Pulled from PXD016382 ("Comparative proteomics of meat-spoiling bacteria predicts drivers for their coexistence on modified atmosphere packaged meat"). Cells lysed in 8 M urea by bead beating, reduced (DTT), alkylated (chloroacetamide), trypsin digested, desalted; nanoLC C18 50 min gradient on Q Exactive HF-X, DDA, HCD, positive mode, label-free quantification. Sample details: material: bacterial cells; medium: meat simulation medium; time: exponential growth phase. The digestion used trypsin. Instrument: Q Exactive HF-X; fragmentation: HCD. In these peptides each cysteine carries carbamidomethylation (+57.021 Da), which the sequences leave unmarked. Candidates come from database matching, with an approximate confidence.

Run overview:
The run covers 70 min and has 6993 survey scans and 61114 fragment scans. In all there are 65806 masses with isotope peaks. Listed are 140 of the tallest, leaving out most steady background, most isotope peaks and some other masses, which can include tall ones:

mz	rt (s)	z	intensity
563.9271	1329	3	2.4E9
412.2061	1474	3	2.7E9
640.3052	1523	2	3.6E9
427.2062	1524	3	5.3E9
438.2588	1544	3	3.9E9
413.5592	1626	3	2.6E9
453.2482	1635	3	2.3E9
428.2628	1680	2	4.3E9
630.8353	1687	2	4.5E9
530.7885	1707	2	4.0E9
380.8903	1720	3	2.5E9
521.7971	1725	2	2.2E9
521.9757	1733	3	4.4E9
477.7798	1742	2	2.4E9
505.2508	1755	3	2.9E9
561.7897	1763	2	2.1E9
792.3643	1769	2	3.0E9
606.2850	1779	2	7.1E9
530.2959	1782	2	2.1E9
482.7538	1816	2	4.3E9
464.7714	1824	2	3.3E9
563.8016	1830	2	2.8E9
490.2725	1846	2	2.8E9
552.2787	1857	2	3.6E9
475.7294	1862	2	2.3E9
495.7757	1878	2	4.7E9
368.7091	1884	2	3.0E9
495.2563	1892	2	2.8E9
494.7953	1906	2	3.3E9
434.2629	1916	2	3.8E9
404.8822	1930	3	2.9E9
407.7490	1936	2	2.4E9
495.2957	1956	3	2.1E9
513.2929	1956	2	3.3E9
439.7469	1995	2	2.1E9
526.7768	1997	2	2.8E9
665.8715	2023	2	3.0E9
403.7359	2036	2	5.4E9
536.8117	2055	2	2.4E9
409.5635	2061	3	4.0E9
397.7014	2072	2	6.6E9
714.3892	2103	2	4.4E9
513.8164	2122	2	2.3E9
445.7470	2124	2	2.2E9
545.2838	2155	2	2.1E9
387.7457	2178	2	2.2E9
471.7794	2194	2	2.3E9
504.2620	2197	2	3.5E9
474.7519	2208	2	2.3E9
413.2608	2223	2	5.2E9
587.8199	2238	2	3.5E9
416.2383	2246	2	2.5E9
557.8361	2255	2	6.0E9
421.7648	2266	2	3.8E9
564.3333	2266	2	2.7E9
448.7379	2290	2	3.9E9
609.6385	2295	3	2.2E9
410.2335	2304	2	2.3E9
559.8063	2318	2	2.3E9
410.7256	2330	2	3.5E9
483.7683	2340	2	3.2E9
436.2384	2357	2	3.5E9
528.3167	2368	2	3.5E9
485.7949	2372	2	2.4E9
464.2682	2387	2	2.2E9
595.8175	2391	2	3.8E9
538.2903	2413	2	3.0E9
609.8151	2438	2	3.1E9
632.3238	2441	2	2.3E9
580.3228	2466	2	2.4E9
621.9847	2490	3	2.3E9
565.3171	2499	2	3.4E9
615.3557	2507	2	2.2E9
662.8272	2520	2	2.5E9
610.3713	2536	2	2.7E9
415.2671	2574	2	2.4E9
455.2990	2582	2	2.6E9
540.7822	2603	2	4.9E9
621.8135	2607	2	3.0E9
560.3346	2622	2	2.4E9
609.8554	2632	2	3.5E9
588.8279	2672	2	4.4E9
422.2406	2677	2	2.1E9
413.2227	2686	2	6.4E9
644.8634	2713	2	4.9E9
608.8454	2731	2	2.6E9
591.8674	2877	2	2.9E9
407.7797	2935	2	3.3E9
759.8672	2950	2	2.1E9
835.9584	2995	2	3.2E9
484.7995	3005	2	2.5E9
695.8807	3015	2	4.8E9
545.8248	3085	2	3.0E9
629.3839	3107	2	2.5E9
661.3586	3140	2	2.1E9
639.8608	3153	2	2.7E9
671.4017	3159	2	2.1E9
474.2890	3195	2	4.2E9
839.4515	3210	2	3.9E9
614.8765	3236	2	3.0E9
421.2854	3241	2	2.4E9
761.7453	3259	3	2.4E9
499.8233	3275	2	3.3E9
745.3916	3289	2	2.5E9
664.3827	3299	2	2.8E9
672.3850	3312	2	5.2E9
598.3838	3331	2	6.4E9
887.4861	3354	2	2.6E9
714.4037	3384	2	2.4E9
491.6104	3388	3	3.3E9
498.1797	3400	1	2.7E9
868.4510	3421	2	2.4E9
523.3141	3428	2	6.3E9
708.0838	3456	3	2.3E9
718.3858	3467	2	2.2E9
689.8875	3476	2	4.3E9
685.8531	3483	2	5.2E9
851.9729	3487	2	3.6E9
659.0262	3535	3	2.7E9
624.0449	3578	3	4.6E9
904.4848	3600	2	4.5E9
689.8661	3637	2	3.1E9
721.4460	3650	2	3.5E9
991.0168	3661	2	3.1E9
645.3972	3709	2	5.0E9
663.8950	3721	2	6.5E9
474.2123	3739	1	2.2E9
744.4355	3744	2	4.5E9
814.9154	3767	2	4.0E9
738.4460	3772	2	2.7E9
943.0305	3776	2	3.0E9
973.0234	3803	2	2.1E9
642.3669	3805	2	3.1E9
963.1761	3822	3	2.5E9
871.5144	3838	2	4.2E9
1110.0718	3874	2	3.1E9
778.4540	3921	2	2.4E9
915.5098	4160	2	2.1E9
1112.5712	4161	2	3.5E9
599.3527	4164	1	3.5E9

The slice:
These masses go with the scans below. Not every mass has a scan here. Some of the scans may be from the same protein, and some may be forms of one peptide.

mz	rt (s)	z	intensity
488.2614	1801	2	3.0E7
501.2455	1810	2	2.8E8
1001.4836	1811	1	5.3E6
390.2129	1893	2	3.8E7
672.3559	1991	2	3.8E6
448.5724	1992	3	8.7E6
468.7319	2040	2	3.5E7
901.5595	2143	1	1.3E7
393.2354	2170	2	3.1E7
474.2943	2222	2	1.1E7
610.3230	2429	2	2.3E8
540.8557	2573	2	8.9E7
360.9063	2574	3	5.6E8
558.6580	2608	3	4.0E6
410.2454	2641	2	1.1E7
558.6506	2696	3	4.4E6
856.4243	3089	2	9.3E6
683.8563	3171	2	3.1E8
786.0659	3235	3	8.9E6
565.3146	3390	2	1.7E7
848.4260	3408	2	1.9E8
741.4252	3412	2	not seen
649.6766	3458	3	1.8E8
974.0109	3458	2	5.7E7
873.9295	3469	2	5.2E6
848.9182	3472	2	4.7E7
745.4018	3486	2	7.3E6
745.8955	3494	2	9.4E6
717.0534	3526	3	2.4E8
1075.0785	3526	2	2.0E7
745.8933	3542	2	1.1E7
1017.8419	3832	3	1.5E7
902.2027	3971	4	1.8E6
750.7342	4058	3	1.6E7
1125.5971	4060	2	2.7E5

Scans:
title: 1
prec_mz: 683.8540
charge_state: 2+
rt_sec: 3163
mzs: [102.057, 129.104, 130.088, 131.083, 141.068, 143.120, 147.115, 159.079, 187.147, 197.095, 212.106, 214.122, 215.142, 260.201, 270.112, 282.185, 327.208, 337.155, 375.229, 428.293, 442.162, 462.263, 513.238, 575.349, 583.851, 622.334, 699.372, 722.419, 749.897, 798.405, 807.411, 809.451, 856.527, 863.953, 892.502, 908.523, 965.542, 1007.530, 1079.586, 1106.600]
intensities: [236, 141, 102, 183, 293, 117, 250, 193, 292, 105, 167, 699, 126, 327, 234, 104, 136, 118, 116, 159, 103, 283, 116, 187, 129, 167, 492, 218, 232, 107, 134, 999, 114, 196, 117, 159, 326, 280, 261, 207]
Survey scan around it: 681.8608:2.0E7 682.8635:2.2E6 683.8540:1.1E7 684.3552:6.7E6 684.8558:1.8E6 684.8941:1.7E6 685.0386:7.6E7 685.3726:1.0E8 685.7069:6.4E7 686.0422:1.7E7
Matched peaks: 147.115: y1 | 260.201: y2 | 375.229: y3 | 462.263: y4 | 575.349: y5 | 722.419: y6 | 809.451: y7 | 908.523: y8 | 965.542: y9 | 1079.586: y10 | 159.079: b2 | 129.104: y1-H2O | 130.088: y1-NH3 | 141.068: b2-H2O | 270.112: b3-H2O | 442.162: b5-NH3 | 131.083: a2 | 102.057: imm. E
Leading candidate: GTENGVSFLSDLK (very high, 99%)
From: Phosphopentomutase (deoB, A0A4R9CID2)

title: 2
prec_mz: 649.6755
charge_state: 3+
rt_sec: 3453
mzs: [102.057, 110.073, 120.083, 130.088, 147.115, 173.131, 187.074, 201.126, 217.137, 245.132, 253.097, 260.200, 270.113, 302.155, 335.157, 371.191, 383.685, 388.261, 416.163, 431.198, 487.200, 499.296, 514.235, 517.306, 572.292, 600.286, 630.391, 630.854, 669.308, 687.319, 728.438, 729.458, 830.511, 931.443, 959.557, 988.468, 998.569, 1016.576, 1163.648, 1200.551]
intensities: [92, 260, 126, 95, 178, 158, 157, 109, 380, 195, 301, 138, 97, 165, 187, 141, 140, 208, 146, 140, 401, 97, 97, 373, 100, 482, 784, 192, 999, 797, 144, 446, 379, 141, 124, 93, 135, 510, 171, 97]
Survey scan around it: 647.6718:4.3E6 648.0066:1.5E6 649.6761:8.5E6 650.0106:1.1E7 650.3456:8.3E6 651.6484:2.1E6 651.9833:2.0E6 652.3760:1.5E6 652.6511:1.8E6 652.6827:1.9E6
Matched peaks: 147.115: y1 | 260.200: y2 | 388.261: y3 | 517.306: y4 | 630.391: y5 | 729.458: y6 | 830.511: y7 | 959.557: y8 | 1016.576: y9 | 1163.648: y10 | 630.854: y11++ | 253.097: b2 | 416.163: b3 | 487.200: b4 | 600.286: b5 | 687.319: b6 | 931.443: b8 | 988.468: b9 | 130.088: y1-NH3 | 499.296: y4-H2O | 998.569: y9-H2O | 669.308: b6-H2O | 335.157: b6-H2O++ | 383.685: b7-H2O++ | 1200.551: b11-H2O | 572.292: a5 | 173.131: int LS-CO | 187.074: int GE | 201.126: int LS | 217.137: int PF-CO | 245.132: int PF | 302.155: int PFG | 431.198: int PFGE | 102.057: imm. E | 110.073: imm. H | 120.083: imm. F
Leading candidate: HDYALSPFGETVLEQLK (very high, 99%)
From: Phosphopentomutase (deoB, A0A4R9CID2)

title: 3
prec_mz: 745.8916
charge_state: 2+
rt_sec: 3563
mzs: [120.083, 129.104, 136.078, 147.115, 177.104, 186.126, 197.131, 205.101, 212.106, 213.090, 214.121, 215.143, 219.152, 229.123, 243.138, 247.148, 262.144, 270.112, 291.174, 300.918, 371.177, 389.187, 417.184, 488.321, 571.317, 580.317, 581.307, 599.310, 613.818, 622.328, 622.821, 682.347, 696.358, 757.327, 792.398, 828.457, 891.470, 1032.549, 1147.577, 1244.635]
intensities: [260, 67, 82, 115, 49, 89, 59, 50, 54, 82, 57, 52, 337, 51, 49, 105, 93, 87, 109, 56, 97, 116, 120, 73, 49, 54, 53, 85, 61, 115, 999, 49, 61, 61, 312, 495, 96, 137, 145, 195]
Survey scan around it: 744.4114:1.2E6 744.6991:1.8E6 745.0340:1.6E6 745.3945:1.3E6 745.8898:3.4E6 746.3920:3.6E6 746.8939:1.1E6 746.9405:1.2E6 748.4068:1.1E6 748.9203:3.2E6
Matched peaks: 147.115: y1 | 262.144: y2 | 828.457: y7 | 1032.549: y9 | 1147.577: y10 | 1244.635: y11 | 622.821: y11++ | 696.358: y12++ | 247.148: b2 | 129.104: y1-H2O | 613.818: y11-H2O++ | 219.152: a2 | 177.104: int GF-CO | 205.101: int GF | 213.090: int PN[Deamidated] | 229.123: int DL | 270.112: int PN[Deamidated]G | 417.184: int FPN[Deamidated]G | 682.347: int PQDLLD | 120.083: imm. F
Leading candidate: VFPN[Deamidated]GFPQDLLDK (very high, 99%)
From: Phosphopentomutase (deoB, A0A4R9CID2)

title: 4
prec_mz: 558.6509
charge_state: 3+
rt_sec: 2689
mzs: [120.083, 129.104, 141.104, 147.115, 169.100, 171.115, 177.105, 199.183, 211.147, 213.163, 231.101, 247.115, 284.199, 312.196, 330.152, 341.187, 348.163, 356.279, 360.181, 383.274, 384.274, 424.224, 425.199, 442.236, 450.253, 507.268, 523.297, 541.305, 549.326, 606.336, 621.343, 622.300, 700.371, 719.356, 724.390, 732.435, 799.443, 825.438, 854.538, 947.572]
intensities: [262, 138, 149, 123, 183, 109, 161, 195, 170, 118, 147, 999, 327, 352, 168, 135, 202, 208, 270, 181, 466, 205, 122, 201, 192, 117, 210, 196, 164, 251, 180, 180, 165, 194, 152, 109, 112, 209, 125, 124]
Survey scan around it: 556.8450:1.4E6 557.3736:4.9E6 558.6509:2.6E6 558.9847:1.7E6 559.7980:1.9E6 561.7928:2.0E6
Matched peaks: 450.253: y3 | 622.300: y5 | 719.356: y6 | 360.181: y6++ | 724.390: y13++ | 854.538: b8 | 199.183: a2 | 120.083: imm. F
Leading candidate: IIARPFVGTPGN[Deamidated]FQR (moderate, 65%)
From: Phosphopentomutase (deoB, A0A4R9CID2), if the peptide is right

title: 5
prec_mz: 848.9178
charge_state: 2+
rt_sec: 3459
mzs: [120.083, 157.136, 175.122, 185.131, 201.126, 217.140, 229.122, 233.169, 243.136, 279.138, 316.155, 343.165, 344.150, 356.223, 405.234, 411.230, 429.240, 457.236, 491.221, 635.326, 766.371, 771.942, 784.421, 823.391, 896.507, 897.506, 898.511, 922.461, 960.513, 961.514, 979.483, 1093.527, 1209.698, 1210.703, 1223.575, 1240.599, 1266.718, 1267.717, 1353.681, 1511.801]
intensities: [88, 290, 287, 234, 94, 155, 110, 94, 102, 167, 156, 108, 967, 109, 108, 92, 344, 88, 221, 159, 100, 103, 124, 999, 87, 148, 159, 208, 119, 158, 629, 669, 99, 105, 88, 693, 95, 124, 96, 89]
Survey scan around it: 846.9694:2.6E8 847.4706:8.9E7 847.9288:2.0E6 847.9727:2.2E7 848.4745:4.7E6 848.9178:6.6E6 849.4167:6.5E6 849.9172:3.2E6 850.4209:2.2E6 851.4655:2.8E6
Matched peaks: 175.122: y1 | 405.234: y3 | 635.326: y5 | 766.371: y6 | 823.391: y7 | 922.461: y8 | 979.483: y9 | 1093.527: y10 | 1240.599: y11 | 1353.681: y12 | 229.122: b2 | 344.150: b3 | 457.236: b4 | 1223.575: y11-NH3 | 201.126: a2 | 316.155: a3 | 429.240: a4 | 491.221: int N[Deamidated]DIF | 120.083: imm. F
Leading candidate: IN[Deamidated]DIFNGVGMTEMVR (very high, 98%)
From: Phosphopentomutase (deoB, A0A4R9CID2)

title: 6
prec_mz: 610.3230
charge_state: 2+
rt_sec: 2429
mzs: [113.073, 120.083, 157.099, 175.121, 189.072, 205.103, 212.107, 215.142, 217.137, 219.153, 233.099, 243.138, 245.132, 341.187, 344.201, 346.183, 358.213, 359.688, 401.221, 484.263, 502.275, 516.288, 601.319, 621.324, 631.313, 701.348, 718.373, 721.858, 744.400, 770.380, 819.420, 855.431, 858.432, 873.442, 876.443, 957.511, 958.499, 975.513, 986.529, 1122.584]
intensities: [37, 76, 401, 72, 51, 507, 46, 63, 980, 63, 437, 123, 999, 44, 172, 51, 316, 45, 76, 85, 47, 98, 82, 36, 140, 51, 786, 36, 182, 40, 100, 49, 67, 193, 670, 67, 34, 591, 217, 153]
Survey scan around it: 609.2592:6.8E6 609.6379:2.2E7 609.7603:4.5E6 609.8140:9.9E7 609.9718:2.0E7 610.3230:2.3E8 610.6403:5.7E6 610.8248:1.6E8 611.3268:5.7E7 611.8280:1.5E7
Matched peaks: 175.121: y1 | 621.324: y5 | 718.373: y6 | 359.688: y6++ | 819.420: y7 | 876.443: y8 | 975.513: y9 | 1122.584: y10 | 245.132: b2 | 344.201: b3 | 401.221: b4 | 502.275: b5 | 701.348: y6-NH3 | 858.432: y8-H2O | 957.511: y9-H2O | 484.263: b5-H2O | 217.137: a2 | 601.319: precursor-H2O++ | 157.099: int VG | 120.083: imm. F
Leading candidate: PFVGTPGNFQR (very high, 99%)
From: Phosphopentomutase (deoB, A0A4R9CID2)

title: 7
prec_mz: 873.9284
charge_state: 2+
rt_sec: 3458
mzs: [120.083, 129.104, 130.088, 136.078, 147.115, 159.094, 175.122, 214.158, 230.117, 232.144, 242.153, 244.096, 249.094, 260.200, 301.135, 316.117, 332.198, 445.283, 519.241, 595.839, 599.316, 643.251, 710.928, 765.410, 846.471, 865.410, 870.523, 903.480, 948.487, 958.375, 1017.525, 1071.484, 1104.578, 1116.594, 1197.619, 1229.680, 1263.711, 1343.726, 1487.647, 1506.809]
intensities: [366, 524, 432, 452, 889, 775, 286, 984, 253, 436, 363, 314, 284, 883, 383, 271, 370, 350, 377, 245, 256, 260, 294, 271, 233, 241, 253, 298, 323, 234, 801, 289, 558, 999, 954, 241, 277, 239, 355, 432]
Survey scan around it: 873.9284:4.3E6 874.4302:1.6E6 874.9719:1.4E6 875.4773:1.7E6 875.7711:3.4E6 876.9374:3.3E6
Matched peaks: 147.115: y1 | 260.200: y2 | 1104.578: y9 | 643.251: b6 | 958.375: b8 | 1071.484: b9 | 1487.647: b13 | 129.104: y1-H2O | 130.088: y1-NH3 | 865.410: precursor-NH3++ | 159.094: imm. W
Leading candidate: DTMTGHWEIMGLDIK (high, 90%)
From: Phosphopentomutase (deoB, A0A4R9CID2)
Further peaks fit a co-eluting peptide: AFWNIVNWDEVAKR (2+, m/z 874.47): 175.122: y1 | 519.241: b4 | 903.480: y7 | 1017.525: y8 | 1116.594: y9 | 1229.680: y10

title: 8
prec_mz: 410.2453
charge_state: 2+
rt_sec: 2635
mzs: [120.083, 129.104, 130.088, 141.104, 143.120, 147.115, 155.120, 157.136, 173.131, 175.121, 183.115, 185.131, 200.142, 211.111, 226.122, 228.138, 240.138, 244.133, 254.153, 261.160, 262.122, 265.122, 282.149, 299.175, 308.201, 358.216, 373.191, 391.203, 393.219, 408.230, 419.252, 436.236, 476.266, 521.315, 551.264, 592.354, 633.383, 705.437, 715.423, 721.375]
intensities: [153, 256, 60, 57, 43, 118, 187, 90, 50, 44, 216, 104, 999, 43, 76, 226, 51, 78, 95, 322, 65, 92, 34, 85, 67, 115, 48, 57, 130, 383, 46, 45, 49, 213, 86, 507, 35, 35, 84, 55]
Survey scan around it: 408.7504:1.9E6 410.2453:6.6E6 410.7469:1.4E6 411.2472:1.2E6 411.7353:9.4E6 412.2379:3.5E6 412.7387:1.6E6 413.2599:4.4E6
Matched peaks: 147.115: y1 | 261.160: y2 | 408.230: y3 | 521.315: y4 | 592.354: y5 | 705.437: y6 | 228.138: b2 | 299.175: b3 | 129.104: y1-H2O | 130.088: y1-NH3 | 244.133: y2-NH3 | 391.203: y3-NH3 | 211.111: b2-NH3 | 282.149: b3-NH3 | 200.142: a2 | 157.136: int LA-CO | 185.131: int LA | 262.122: int FN | 120.083: imm. F
Leading candidate: NLAIFNK (very high, 99%)
From: 1,4-dihydroxy-2-naphthoate polyprenyltransferase (CKN69_03480, A0A7Z8G692)

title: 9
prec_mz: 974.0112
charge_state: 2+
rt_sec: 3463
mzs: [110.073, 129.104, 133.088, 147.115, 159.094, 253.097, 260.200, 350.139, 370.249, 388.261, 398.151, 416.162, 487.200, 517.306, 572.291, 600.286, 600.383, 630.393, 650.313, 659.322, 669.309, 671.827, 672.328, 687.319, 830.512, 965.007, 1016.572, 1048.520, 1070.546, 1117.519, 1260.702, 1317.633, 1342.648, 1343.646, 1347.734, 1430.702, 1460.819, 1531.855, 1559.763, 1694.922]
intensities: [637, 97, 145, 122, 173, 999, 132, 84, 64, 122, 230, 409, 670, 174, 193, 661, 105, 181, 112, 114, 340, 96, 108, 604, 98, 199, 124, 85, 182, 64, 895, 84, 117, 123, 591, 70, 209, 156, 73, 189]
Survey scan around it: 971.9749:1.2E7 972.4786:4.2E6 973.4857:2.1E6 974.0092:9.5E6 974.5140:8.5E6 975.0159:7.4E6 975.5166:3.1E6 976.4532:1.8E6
Same neutral mass as scan 2, in a different charge state and at about the same time. The peaks in common include that scan's b6, y1, y2, y3, y4, y5, y7 and y9.
Matched peaks: 147.115: y1 | 260.200: y2 | 388.261: y3 | 517.306: y4 | 630.393: y5 | 830.512: y7 | 1016.572: y9 | 1260.702: y11 | 1347.734: y12 | 1460.819: y13 | 1531.855: y14 | 1694.922: y15 | 253.097: b2 | 416.162: b3 | 487.200: b4 | 600.286: b5 | 687.319: b6 | 1117.519: b10 | 1317.633: b12 | 659.322: b12++ | 1430.702: b13 | 1559.763: b14 | 129.104: y1-H2O | 370.249: y3-H2O | 398.151: b3-H2O | 669.309: b6-H2O | 650.313: b12-H2O++ | 572.291: a5 | 965.007: precursor-H2O++ | 350.139: int DYA | 110.073: imm. H
Leading candidate: HDYALSPFGETVLEQLK (very high, 99%)
From: Phosphopentomutase (deoB, A0A4R9CID2)

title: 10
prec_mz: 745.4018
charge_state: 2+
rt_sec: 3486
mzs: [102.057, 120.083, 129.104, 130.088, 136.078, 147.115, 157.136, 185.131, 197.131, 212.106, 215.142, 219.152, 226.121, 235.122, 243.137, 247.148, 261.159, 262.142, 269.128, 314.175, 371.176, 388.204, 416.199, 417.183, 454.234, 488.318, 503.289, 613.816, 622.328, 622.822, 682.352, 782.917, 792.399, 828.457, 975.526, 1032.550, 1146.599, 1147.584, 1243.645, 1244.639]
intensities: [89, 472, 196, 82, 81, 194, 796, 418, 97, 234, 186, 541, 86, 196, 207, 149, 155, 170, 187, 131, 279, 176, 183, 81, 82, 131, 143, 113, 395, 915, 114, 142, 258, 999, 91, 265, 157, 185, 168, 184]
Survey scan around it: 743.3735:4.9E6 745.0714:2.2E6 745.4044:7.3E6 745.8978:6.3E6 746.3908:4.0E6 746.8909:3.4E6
Compared with scan 3, this peptide measures about 0.98 Da lighter. Shared peaks include that scan's b2, y1, y2, y7 and y9. Shifted by that mass, divided by the ion's charge: scan 3's y10 to 1146.599, y11 to 1243.645, y11++ to 622.328.
Matched peaks: 147.115: y1 | 262.142: y2 | 488.318: y4 | 828.457: y7 | 975.526: y8 | 1032.550: y9 | 1146.599: y10 | 1243.645: y11 | 622.328: y11++ | 247.148: b2 | 129.104: y1-H2O | 130.088: y1-NH3 | 613.816: y11-NH3++ | 219.152: a2 | 269.128: int PNG | 416.199: int FPNG | 454.234: int PQDL | 682.352: int PQDLLD | 120.083: imm. F | 1244.639: y11 isotope
Leading candidate: VFPNGFPQDLLDK (very high, 99%)
From: Phosphopentomutase (deoB, A0A4R9CID2)

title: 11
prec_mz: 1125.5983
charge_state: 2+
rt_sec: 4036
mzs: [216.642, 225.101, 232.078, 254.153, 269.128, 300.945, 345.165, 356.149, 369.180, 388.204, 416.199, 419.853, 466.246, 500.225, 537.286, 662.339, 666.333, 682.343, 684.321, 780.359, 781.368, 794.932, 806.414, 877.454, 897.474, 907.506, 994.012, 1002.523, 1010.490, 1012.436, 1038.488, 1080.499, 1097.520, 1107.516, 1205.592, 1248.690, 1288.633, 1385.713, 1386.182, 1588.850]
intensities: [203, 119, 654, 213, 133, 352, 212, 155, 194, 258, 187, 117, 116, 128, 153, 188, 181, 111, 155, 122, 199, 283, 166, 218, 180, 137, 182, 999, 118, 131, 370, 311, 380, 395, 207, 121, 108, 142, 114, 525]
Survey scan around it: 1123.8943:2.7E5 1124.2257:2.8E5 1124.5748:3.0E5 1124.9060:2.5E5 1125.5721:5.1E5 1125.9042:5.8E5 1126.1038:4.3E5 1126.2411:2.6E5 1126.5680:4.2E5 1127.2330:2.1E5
Compared with scan 10, this peptide measures about 760.39 Da heavier. Moved by the same mass, divided by the ion's charge: that scan's y1 to 907.506 (y8 here), y4 to 1248.690 (y11 here), y7 to 1588.850 (y14 here), y11++ to 1002.523 (y18++ here).
Matched peaks: 466.246: y4 | 537.286: y5 | 666.333: y6 | 907.506: y8 | 1248.690: y11 | 1588.850: y14 | 794.932: y14++ | 1002.523: y18++ | 662.339: b6 | 994.012: y18-NH3++ | 269.128: int PNG | 416.199: int FPNG
Leading candidate: VFPNGFPQDLLDKIEAFSGR (high, 90%)
From: Phosphopentomutase (deoB, A0A4R9CID2)

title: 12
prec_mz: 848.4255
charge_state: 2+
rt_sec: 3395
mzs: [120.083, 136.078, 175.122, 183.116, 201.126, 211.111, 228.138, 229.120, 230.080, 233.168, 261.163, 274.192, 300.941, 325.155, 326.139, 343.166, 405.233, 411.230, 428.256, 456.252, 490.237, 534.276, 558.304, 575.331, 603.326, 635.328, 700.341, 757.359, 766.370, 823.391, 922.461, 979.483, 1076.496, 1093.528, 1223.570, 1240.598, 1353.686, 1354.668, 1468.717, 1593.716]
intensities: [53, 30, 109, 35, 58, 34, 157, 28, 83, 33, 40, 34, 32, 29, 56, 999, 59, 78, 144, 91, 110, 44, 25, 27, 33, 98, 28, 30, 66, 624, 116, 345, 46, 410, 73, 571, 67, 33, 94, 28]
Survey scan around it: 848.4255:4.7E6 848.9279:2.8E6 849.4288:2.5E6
Compared with scan 5, this peptide measures about 0.98 Da lighter. The peaks in common include that scan's y5, y6, y7, y8, y9, y10, y11 and y12. Shifted by that mass: scan 5's b2 to 228.138, b3 to 343.166, b4 to 456.252.
Matched peaks: 175.122: y1 | 274.192: y2 | 405.233: y3 | 534.276: y4 | 635.328: y5 | 766.370: y6 | 823.391: y7 | 922.461: y8 | 979.483: y9 | 1093.528: y10 | 1240.598: y11 | 1353.686: y12 | 1468.717: y13 | 228.138: b2 | 343.166: b3 | 456.252: b4 | 603.326: b5 | 1076.496: y10-NH3 | 1223.570: y11-NH3 | 211.111: b2-NH3 | 325.155: b3-H2O | 326.139: b3-NH3 | 700.341: b6-NH3 | 757.359: b7-NH3 | 428.256: a4 | 575.331: a5 | 201.126: int DI-CO | 229.120: int DI | 230.080: int ND | 233.168: int IF-CO | 261.163: int IF | 490.237: int NDIF | 120.083: imm. F
Leading candidate: INDIFNGVGMTEMVR (very high, 99%)
From: Phosphopentomutase (deoB, A0A4R9CID2)

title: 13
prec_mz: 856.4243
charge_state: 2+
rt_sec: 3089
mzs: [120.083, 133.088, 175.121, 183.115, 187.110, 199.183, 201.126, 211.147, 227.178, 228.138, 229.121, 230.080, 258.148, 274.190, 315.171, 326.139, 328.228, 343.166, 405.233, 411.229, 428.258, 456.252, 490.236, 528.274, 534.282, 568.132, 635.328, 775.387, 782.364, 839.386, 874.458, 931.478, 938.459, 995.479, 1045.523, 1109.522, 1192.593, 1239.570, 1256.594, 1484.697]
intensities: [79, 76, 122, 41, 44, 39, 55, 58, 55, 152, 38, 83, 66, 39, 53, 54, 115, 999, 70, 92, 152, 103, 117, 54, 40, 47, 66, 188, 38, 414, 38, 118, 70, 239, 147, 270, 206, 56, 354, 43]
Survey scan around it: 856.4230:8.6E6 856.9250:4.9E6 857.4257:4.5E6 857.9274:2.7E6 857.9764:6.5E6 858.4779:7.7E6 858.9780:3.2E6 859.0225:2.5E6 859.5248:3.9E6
Compared with scan 12, the neutral mass is about 16.00 Da heavier. Shared peaks include that scan's b2, b3, b4, y1, y2, y3, y4 and y5. Moved by the same mass: scan 12's y6 to 782.364, y7 to 839.386, y8 to 938.459, y9 to 995.479, y10 to 1109.522.
Matched peaks: 175.121: y1 | 274.190: y2 | 405.233: y3 | 534.282: y4 | 635.328: y5 | 782.364: y6 | 839.386: y7 | 938.459: y8 | 995.479: y9 | 1109.522: y10 | 1256.594: y11 | 1484.697: y13 | 228.138: b2 | 343.166: b3 | 456.252: b4 | 775.387: y7-CH4SO | 874.458: y8-CH4SO | 931.478: y9-CH4SO | 1045.523: y10-CH4SO | 1192.593: y11-CH4SO | 1239.570: y11-NH3 | 326.139: b3-NH3 | 315.171: a3 | 428.258: a4 | 201.126: int DI-CO | 229.121: int DI | 230.080: int ND | 490.236: int NDIF | 120.083: imm. F
Leading candidate: INDIFNGVGM[Oxidation]TEMVR (very high, 99%)
From: Phosphopentomutase (deoB, A0A4R9CID2)

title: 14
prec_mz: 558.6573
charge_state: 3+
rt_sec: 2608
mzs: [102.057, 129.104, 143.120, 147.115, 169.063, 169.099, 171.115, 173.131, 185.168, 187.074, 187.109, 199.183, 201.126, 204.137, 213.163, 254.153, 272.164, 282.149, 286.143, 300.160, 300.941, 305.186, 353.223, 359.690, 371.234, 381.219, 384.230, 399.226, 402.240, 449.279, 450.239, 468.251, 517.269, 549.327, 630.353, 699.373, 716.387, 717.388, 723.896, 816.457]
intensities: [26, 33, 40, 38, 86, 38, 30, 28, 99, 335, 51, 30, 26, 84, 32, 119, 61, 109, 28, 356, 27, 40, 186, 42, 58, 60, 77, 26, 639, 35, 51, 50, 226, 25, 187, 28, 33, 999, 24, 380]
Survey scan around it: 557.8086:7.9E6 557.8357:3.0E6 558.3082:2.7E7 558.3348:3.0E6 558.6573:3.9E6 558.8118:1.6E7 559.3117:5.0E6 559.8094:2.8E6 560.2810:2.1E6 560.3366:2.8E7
Matched peaks: no ion series assigned
Leading candidate: unidentified

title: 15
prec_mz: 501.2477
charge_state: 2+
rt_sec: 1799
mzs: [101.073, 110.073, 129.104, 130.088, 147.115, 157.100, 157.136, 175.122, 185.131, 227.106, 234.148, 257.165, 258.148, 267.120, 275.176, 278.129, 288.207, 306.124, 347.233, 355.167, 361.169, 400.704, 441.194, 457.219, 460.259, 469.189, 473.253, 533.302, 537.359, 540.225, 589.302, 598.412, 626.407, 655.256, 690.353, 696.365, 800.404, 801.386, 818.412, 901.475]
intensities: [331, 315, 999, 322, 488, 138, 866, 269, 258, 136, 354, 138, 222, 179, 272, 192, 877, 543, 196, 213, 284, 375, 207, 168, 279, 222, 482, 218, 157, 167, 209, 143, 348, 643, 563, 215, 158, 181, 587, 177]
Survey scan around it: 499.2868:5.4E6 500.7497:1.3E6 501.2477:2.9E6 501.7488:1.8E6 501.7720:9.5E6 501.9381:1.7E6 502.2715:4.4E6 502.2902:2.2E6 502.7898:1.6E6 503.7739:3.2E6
Matched peaks: 147.115: y1 | 234.148: y2 | 347.233: y3 | 533.302: y5 | 696.365: y6 | 306.124: b3 | 469.189: b4 | 540.225: b5 | 655.256: b6 | 129.104: y1-H2O | 130.088: y1-NH3 | 258.148: y5-H2O++ | 278.129: a3 | 441.194: a4 | 101.073: imm. Q | 110.073: imm. H
Leading candidate: [Gln->pyro-Glu]-QGHYADISK (very high, 99%)
From: Phosphopentomutase (deoB, A0A4R9CID2)
Further peaks fit a co-eluting peptide: AIQTEGDIR (2+, m/z 501.77): 175.122: y1 | 185.131: b2 | 288.207: y2 | 460.259: y4 | 589.302: y5 | 690.353: y6 | 818.412: y7

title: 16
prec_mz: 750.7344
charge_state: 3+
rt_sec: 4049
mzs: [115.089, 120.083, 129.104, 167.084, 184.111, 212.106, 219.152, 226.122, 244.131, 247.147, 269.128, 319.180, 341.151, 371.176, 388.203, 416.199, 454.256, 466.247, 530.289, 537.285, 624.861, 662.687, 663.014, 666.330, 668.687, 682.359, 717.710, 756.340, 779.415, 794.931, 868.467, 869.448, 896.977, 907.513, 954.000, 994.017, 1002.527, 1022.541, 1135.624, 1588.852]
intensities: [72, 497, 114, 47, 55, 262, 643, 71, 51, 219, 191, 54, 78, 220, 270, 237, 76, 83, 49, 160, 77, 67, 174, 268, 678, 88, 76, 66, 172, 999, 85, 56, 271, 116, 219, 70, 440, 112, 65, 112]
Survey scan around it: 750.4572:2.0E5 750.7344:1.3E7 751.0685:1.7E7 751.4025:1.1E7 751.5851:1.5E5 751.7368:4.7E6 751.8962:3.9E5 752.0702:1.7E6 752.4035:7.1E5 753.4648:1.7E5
Same neutral mass as scan 11, in a different charge state and at about the same time. Recurring here: scan 11's y4, y5, y6, y8, y14, y14++ and y18++.
Matched peaks: 319.180: y3 | 466.247: y4 | 537.285: y5 | 666.330: y6 | 779.415: y7 | 907.513: y8 | 454.256: y8++ | 1022.541: y9 | 1135.624: y10 | 624.861: y11++ | 1588.852: y14 | 794.931: y14++ | 868.467: y15++ | 896.977: y16++ | 954.000: y17++ | 1002.527: y18++ | 668.687: y18+++ | 717.710: y19+++ | 247.147: b2 | 994.017: y18-NH3++ | 869.448: b8-H2O | 219.152: a2 | 184.111: int PN-CO | 212.106: int PN | 226.122: int PQ | 244.131: int DK | 269.128: int PNG | 341.151: int PQD | 416.199: int FPNG | 120.083: imm. F
Leading candidate: VFPNGFPQDLLDKIEAFSGR (very high, 99%)
From: Phosphopentomutase (deoB, A0A4R9CID2)

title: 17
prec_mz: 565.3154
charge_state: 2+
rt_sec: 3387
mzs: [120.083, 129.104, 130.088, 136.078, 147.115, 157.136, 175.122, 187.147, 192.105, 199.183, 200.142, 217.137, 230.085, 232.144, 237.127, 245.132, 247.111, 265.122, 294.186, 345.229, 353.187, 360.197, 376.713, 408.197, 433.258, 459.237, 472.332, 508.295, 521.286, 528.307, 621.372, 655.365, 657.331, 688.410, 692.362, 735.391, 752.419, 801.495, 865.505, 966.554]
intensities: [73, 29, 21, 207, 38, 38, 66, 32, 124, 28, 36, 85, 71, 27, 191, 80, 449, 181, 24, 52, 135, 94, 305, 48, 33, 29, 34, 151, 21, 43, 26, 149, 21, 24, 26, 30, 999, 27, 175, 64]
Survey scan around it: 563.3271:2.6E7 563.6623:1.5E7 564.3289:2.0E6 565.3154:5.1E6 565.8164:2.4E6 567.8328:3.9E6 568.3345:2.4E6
Matched peaks: 175.122: y1 | 232.144: y2 | 345.229: y3 | 508.295: y4 | 655.365: y5 | 752.419: y6 | 376.713: y6++ | 865.505: y7 | 433.258: y7++ | 966.554: y8 | 265.122: b2 | 735.391: y6-NH3 | 247.111: b2-H2O | 360.197: b3-H2O | 237.127: a2 | 217.137: int PF-CO | 245.132: int PF | 408.197: int PFY | 521.286: int LPFY | 120.083: imm. F | 136.078: imm. Y
Leading candidate: YTLPFYLGR (very high, 99%)
From: 1,4-dihydroxy-2-naphthoate polyprenyltransferase (CKN69_03480, A0A7Z8G692)

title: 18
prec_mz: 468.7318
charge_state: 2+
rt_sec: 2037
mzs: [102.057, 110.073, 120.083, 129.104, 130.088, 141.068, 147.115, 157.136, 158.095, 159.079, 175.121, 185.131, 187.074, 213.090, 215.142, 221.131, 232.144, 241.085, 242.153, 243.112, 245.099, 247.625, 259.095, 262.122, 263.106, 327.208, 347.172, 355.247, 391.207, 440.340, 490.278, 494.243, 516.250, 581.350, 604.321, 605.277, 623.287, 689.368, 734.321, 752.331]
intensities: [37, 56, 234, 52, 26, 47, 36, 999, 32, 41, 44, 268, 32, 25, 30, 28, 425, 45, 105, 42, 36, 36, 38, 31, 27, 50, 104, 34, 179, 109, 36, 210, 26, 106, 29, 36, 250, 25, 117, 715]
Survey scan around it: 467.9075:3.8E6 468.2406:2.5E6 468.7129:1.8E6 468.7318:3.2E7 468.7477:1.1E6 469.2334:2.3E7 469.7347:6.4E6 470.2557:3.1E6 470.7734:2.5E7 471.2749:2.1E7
Matched peaks: 175.121: y1 | 232.144: y2 | 347.172: y3 | 494.243: y4 | 247.625: y4++ | 623.287: y5 | 752.331: y6 | 185.131: b2 | 158.095: y1-NH3 | 605.277: y5-H2O | 734.321: y6-H2O | 157.136: a2 | 241.085: int EE-H2O | 259.095: int EE | 263.106: int FD | 102.057: imm. E | 120.083: imm. F
Leading candidate: AIEEFDGR (very high, 99%)
From: Phosphopentomutase (deoB, A0A4R9CID2)

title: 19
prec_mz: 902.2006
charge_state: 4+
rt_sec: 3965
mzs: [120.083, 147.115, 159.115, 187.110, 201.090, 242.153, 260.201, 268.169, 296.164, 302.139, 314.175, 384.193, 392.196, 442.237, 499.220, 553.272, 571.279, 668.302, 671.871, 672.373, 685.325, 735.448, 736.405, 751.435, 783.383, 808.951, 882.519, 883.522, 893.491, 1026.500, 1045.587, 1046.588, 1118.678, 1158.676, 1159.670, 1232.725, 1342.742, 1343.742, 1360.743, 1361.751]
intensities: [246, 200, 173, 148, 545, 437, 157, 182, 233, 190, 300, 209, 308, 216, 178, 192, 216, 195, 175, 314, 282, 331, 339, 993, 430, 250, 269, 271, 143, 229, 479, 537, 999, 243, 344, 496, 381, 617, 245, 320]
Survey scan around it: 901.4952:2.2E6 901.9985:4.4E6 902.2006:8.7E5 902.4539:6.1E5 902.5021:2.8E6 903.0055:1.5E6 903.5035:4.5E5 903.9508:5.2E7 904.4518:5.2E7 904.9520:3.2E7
Matched peaks: no ion series assigned
Leading candidate: not identified

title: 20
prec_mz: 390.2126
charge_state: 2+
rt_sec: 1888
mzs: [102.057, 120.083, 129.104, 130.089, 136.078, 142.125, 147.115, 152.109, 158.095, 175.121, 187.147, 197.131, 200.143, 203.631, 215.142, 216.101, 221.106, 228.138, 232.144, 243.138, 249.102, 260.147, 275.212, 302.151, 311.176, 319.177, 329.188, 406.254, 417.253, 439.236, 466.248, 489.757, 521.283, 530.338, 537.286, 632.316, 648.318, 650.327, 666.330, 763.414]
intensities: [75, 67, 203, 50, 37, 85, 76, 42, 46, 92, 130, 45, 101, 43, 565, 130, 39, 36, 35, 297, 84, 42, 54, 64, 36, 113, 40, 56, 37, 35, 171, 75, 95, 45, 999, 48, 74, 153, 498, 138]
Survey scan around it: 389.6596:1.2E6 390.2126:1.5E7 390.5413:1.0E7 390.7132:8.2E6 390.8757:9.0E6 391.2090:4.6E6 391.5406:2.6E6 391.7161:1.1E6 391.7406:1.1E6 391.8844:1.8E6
Compared with scan 16, this peptide measures about 1470.77 Da lighter. Shared peaks include that scan's y3, y4, y5 and y6.
Matched peaks: 175.121: y1 | 232.144: y2 | 319.177: y3 | 466.248: y4 | 537.286: y5 | 666.330: y6 | 243.138: b2 | 158.095: y1-NH3 | 302.151: y3-NH3 | 648.318: y6-H2O | 215.142: a2 | 102.057: imm. E | 120.083: imm. F
Leading candidate: IEAFSGR (very high, 99%)
From: Phosphopentomutase (deoB, A0A4R9CID2)

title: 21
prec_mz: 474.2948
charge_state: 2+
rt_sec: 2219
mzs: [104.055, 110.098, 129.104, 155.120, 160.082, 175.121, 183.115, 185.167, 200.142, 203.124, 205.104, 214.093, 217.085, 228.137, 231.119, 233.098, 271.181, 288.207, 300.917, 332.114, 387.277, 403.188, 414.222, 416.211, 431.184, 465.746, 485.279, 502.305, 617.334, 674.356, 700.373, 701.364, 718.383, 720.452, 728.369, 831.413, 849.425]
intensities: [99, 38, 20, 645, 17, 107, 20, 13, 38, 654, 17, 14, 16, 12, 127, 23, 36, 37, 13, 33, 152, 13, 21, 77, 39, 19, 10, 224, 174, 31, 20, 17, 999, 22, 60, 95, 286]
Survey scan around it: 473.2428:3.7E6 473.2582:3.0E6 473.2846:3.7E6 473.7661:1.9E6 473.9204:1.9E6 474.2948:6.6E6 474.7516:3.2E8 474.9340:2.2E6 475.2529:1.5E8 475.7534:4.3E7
Matched peaks: 720.452: y6 | 228.137: b2 | 200.142: a2 | 271.181: a3
Leading candidate: NLAIFNKK (low, 40%)
From: 1,4-dihydroxy-2-naphthoate polyprenyltransferase (CKN69_03480, A0A7Z8G692), if the peptide is right

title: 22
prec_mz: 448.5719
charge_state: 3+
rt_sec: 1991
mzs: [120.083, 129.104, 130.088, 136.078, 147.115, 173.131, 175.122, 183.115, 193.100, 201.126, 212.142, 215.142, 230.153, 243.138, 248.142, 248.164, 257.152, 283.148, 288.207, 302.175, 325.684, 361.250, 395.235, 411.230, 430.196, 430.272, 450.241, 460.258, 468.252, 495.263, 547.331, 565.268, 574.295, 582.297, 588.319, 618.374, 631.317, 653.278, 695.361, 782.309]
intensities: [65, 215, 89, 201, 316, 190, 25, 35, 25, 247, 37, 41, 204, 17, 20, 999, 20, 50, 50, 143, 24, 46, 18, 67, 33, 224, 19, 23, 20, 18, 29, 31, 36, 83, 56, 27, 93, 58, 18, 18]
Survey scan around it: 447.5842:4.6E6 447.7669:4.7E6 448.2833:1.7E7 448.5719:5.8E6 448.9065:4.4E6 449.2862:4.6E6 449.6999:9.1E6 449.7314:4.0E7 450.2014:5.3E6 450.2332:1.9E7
Matched peaks: 147.115: y1 | 248.164: y2 | 411.230: y3 | 574.295: y4 | 631.317: y5 | 129.104: y1-H2O | 130.088: y1-NH3 | 230.153: y2-H2O | 468.252: b4-H2O | 582.297: b5-H2O | 201.126: a2 | 136.078: imm. Y
Leading candidate: EVKENLGYYTK (very high, 99%)
From: Phosphopentomutase (deoB, A0A4R9CID2)

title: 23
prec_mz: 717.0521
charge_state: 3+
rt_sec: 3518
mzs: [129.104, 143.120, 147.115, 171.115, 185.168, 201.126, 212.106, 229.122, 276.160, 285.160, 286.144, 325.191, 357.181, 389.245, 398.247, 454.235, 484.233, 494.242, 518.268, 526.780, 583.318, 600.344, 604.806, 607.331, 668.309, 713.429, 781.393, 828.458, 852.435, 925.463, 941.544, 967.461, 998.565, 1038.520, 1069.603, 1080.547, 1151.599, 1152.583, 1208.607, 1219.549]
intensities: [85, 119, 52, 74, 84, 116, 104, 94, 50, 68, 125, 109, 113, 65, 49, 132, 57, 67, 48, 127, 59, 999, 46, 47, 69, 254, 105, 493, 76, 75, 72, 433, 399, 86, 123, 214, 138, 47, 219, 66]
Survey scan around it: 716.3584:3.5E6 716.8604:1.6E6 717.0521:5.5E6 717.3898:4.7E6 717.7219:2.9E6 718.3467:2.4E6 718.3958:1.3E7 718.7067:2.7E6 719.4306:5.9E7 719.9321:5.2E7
Matched peaks: 147.115: y1 | 276.160: y2 | 389.245: y3 | 600.344: y5 | 713.429: y6 | 828.458: y7 | 941.544: y8 | 998.565: y9 | 1069.603: y10 | 668.309: b7 | 781.393: b8 | 852.435: b9 | 967.461: b10 | 484.233: b10++ | 1080.547: b11 | 1208.607: b13 | 604.806: b13++ | 129.104: y1-H2O | 583.318: y5-NH3 | 143.120: int LG-CO | 171.115: int LG | 201.126: int DI-CO | 212.106: int PN | 229.122: int DI | 286.144: int GLD | 325.191: int IPN | 357.181: int NLE | 454.235: int PNLE
Leading candidate: GSDTLGHIADIAGLDIPNLEK (very high, 99%)
From: Phosphopentomutase (deoB, A0A4R9CID2)

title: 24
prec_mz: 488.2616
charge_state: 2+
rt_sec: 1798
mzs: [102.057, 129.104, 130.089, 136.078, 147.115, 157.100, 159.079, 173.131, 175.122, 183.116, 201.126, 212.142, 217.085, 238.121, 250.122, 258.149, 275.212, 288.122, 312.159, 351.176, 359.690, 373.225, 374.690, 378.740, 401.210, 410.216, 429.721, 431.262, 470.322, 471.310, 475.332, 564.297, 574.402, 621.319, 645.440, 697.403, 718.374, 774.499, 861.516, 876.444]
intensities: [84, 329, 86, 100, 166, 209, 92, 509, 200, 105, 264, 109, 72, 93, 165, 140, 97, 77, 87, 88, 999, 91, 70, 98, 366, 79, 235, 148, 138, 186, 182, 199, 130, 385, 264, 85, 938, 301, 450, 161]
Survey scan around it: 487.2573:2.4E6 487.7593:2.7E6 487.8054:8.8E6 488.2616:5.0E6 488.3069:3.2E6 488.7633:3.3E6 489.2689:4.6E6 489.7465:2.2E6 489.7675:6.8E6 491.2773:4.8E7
Against scan 6, the neutral mass is about 244.12 Da lighter. The peaks in common include scan 6's y1, y5, y6, y6++ and y8. Moved by the same mass: scan 6's b4 to 157.100 (b2 here), b5 to 258.149 (b3 here).
Matched peaks: 175.122: y1 | 564.297: y4 | 621.319: y5 | 718.374: y6 | 359.690: y6++ | 410.216: y7++ | 876.444: y8 | 157.100: b2 | 258.149: b3 | 351.176: y6-NH3++ | 401.210: y7-H2O++ | 429.721: y8-H2O++ | 129.104: a2 | 159.079: int GT
Leading candidate: VGTPGNFQR (very high, 99%)
From: Phosphopentomutase (deoB, A0A4R9CID2)

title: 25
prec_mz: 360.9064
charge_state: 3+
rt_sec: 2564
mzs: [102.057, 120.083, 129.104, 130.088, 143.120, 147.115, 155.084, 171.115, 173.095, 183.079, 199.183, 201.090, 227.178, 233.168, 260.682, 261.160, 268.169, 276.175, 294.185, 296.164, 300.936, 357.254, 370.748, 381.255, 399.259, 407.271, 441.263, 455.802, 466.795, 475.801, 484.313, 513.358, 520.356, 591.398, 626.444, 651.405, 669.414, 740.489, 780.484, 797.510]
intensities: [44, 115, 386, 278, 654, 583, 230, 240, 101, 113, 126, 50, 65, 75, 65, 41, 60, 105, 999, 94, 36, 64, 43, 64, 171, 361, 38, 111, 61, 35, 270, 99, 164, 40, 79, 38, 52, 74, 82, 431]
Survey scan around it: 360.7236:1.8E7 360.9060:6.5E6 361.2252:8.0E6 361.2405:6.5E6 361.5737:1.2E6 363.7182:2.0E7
Matched peaks: 147.115: y1 | 357.254: y3 | 513.358: y4 | 626.444: y5 | 740.489: y6 | 370.748: y6++ | 797.510: y7 | 399.259: y7++ | 455.802: y8++ | 484.313: y9++ | 171.115: b2 | 129.104: y1-H2O | 130.088: y1-NH3 | 780.484: y7-NH3 | 475.801: y9-NH3++ | 143.120: a2 | 441.263: int GNIR
Leading candidate: LGLGNIRPLK (very high, 99%)
From: Phosphopentomutase (deoB, A0A4R9CID2)

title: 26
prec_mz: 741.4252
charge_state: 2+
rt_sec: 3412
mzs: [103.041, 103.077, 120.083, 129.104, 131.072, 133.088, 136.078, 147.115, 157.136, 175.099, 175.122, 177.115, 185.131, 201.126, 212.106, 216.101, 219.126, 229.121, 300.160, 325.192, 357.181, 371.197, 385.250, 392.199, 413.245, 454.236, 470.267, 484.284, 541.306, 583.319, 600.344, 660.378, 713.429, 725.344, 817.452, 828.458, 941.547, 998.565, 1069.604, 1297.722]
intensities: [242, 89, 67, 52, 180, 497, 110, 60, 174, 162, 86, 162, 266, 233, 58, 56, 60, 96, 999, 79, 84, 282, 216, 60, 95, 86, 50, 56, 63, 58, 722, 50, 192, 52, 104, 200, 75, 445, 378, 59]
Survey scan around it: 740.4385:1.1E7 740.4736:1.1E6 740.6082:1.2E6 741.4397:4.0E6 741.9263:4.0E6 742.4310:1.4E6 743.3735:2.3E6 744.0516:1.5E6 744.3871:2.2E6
Compared with scan 23, the neutral mass is about 667.30 Da lighter. Recurring here: scan 23's y1, y5, y6, y7, y8, y9 and y10. Moved by the same mass: that scan's b9 to 185.131 (b2 here), b10 to 300.160 (b3 here), b11 to 413.245 (b4 here), b13 to 541.306 (b6 here).
Matched peaks: 147.115: y1 | 600.344: y5 | 713.429: y6 | 828.458: y7 | 941.547: y8 | 998.565: y9 | 1069.604: y10 | 1297.722: y12 | 185.131: b2 | 300.160: b3 | 413.245: b4 | 484.284: b5 | 541.306: b6 | 129.104: y1-H2O | 583.319: y5-NH3 | 157.136: a2 | 385.250: a4 | 201.126: int DI-CO | 212.106: int PN | 229.121: int DI | 325.192: int IPN | 357.181: int NLE | 371.197: int ADIA | 454.236: int PNLE
Leading candidate: IADIAGLDIPNLEK (very high, 99%)
From: Phosphopentomutase (deoB, A0A4R9CID2)

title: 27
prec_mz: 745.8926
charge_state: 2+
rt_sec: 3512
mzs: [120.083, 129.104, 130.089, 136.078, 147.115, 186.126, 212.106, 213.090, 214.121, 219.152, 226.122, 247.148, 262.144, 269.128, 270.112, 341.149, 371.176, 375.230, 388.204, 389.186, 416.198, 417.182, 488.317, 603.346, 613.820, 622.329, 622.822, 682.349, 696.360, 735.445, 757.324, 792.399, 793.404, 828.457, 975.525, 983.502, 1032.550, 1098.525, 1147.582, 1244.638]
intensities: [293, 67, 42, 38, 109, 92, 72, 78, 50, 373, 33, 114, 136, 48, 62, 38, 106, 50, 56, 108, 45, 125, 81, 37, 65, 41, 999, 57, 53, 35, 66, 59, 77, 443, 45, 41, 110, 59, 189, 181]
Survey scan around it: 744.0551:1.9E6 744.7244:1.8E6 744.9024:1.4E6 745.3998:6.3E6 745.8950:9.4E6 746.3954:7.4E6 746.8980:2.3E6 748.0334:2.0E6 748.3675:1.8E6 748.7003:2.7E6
The same precursor as scan 3. Recurring here: that scan's y1, y2, y7, y9, y10, y11, y11++ and y12++.
Matched peaks: 147.115: y1 | 262.144: y2 | 375.230: y3 | 488.317: y4 | 603.346: y5 | 828.457: y7 | 975.525: y8 | 1032.550: y9 | 1147.582: y10 | 1244.638: y11 | 622.822: y11++ | 696.360: y12++ | 247.148: b2 | 129.104: y1-H2O | 130.089: y1-NH3 | 613.820: y11-H2O++ | 219.152: a2 | 213.090: int PN[Deamidated] | 226.122: int PQ | 270.112: int PN[Deamidated]G | 341.149: int PQD | 417.182: int FPN[Deamidated]G | 682.349: int PQDLLD | 120.083: imm. F
Leading candidate: VFPN[Deamidated]GFPQDLLDK (very high, 99%)
From: Phosphopentomutase (deoB, A0A4R9CID2)

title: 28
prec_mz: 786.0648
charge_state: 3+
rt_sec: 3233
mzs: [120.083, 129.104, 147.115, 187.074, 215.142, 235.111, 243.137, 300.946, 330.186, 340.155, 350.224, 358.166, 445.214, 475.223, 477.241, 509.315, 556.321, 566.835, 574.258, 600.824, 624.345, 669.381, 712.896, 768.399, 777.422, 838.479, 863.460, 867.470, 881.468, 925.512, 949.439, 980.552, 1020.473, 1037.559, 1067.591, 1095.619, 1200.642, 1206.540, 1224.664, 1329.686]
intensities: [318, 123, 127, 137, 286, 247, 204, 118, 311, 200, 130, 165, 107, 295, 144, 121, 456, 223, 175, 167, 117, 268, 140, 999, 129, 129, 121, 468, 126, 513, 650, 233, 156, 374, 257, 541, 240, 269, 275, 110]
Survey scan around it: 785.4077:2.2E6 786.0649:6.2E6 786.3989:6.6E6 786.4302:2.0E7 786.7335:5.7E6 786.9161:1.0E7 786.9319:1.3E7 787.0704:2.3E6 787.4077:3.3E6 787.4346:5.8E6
Matched peaks: 147.115: y1 | 949.439: y9 | 475.223: y9++ | 1020.473: y10 | 1206.540: y12 | 350.224: b3 | 881.468: b8 | 1037.559: b10 | 129.104: y1-H2O | 863.460: b8-H2O | 330.186: int VVM | 445.214: int VVMD | 120.083: imm. F
Leading candidate: VHLVVMDSVGIGEAPDAEAFGDK (high, 90%)
From: Phosphopentomutase (deoB, A0A4R9CID2)
Further peaks fit a co-eluting peptide: FSLEGLSTIDSFKK (2+, m/z 786.43): 235.111: b2 | 477.241: b4 | 509.315: y4 | 624.345: y5 | 838.479: y7 | 925.512: y8 | 1095.619: y10 | 1224.664: y11

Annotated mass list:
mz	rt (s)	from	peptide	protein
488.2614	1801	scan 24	VGTPGNFQR	deoB
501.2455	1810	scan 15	[Gln->pyro-Glu]-QGHYADISK	deoB
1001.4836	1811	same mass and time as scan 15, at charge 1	[Gln->pyro-Glu]-QGHYADISK	deoB
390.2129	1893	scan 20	IEAFSGR	deoB
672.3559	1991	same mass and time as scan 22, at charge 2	EVKENLGYYTK	deoB
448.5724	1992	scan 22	EVKENLGYYTK	deoB
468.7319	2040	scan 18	AIEEFDGR	deoB
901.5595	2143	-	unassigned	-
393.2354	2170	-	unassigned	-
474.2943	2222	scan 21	NLAIFNKK (only a guess)	1,4-dihydroxy-2-naphthoate polyprenyltransferase (A0A7Z8G692), if the peptide is right
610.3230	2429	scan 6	PFVGTPGNFQR	deoB
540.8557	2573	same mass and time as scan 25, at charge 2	LGLGNIRPLK	deoB
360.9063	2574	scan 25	LGLGNIRPLK	deoB
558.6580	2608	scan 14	unassigned	-
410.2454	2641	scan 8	NLAIFNK	1,4-dihydroxy-2-naphthoate polyprenyltransferase (A0A7Z8G692)
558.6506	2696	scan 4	IIARPFVGTPGN[Deamidated]FQR (uncertain)	deoB, if the peptide is right
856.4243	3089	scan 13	INDIFNGVGM[Oxidation]TEMVR	deoB
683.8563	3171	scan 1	GTENGVSFLSDLK	deoB
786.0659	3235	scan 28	VHLVVMDSVGIGEAPDAEAFGDK	deoB
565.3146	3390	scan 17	YTLPFYLGR	1,4-dihydroxy-2-naphthoate polyprenyltransferase (A0A7Z8G692)
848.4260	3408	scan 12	INDIFNGVGMTEMVR	deoB
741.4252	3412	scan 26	IADIAGLDIPNLEK	deoB
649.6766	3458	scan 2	HDYALSPFGETVLEQLK	deoB
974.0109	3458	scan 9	HDYALSPFGETVLEQLK	deoB
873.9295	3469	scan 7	DTMTGHWEIMGLDIK	deoB
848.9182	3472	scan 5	IN[Deamidated]DIFNGVGMTEMVR	deoB
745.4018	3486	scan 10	VFPNGFPQDLLDK	deoB
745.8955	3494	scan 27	VFPN[Deamidated]GFPQDLLDK	deoB
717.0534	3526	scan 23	GSDTLGHIADIAGLDIPNLEK	deoB
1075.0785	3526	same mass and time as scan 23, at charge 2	GSDTLGHIADIAGLDIPNLEK	deoB
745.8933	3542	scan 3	VFPN[Deamidated]GFPQDLLDK	deoB
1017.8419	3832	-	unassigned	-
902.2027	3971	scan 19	unassigned	-
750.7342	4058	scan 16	VFPNGFPQDLLDKIEAFSGR	deoB
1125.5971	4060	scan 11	VFPNGFPQDLLDKIEAFSGR	deoB

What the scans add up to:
- Scans 1, 2, 3, 5, 6, 7, 9, 10, 11, 12, 13, 15, 16, 18, 20, 22, 23, 24, 25, 26, 27 and 28: 16 peptides of Phosphopentomutase (deoB, A0A4R9CID2). These scans cover residues 5-58, 62-72, 81-95, 100-119, 195-205, 210-226, 238-252, 298-305, 358-366 and 376-388 of its 388 residues. Scan 4 may belong here too.
- Scans 8 and 17: 2 peptides of 1,4-dihydroxy-2-naphthoate polyprenyltransferase (CKN69_03480, A0A7Z8G692). These scans cover residues 223-231 and 275-281 of its 313 residues. Scan 21 may belong here too.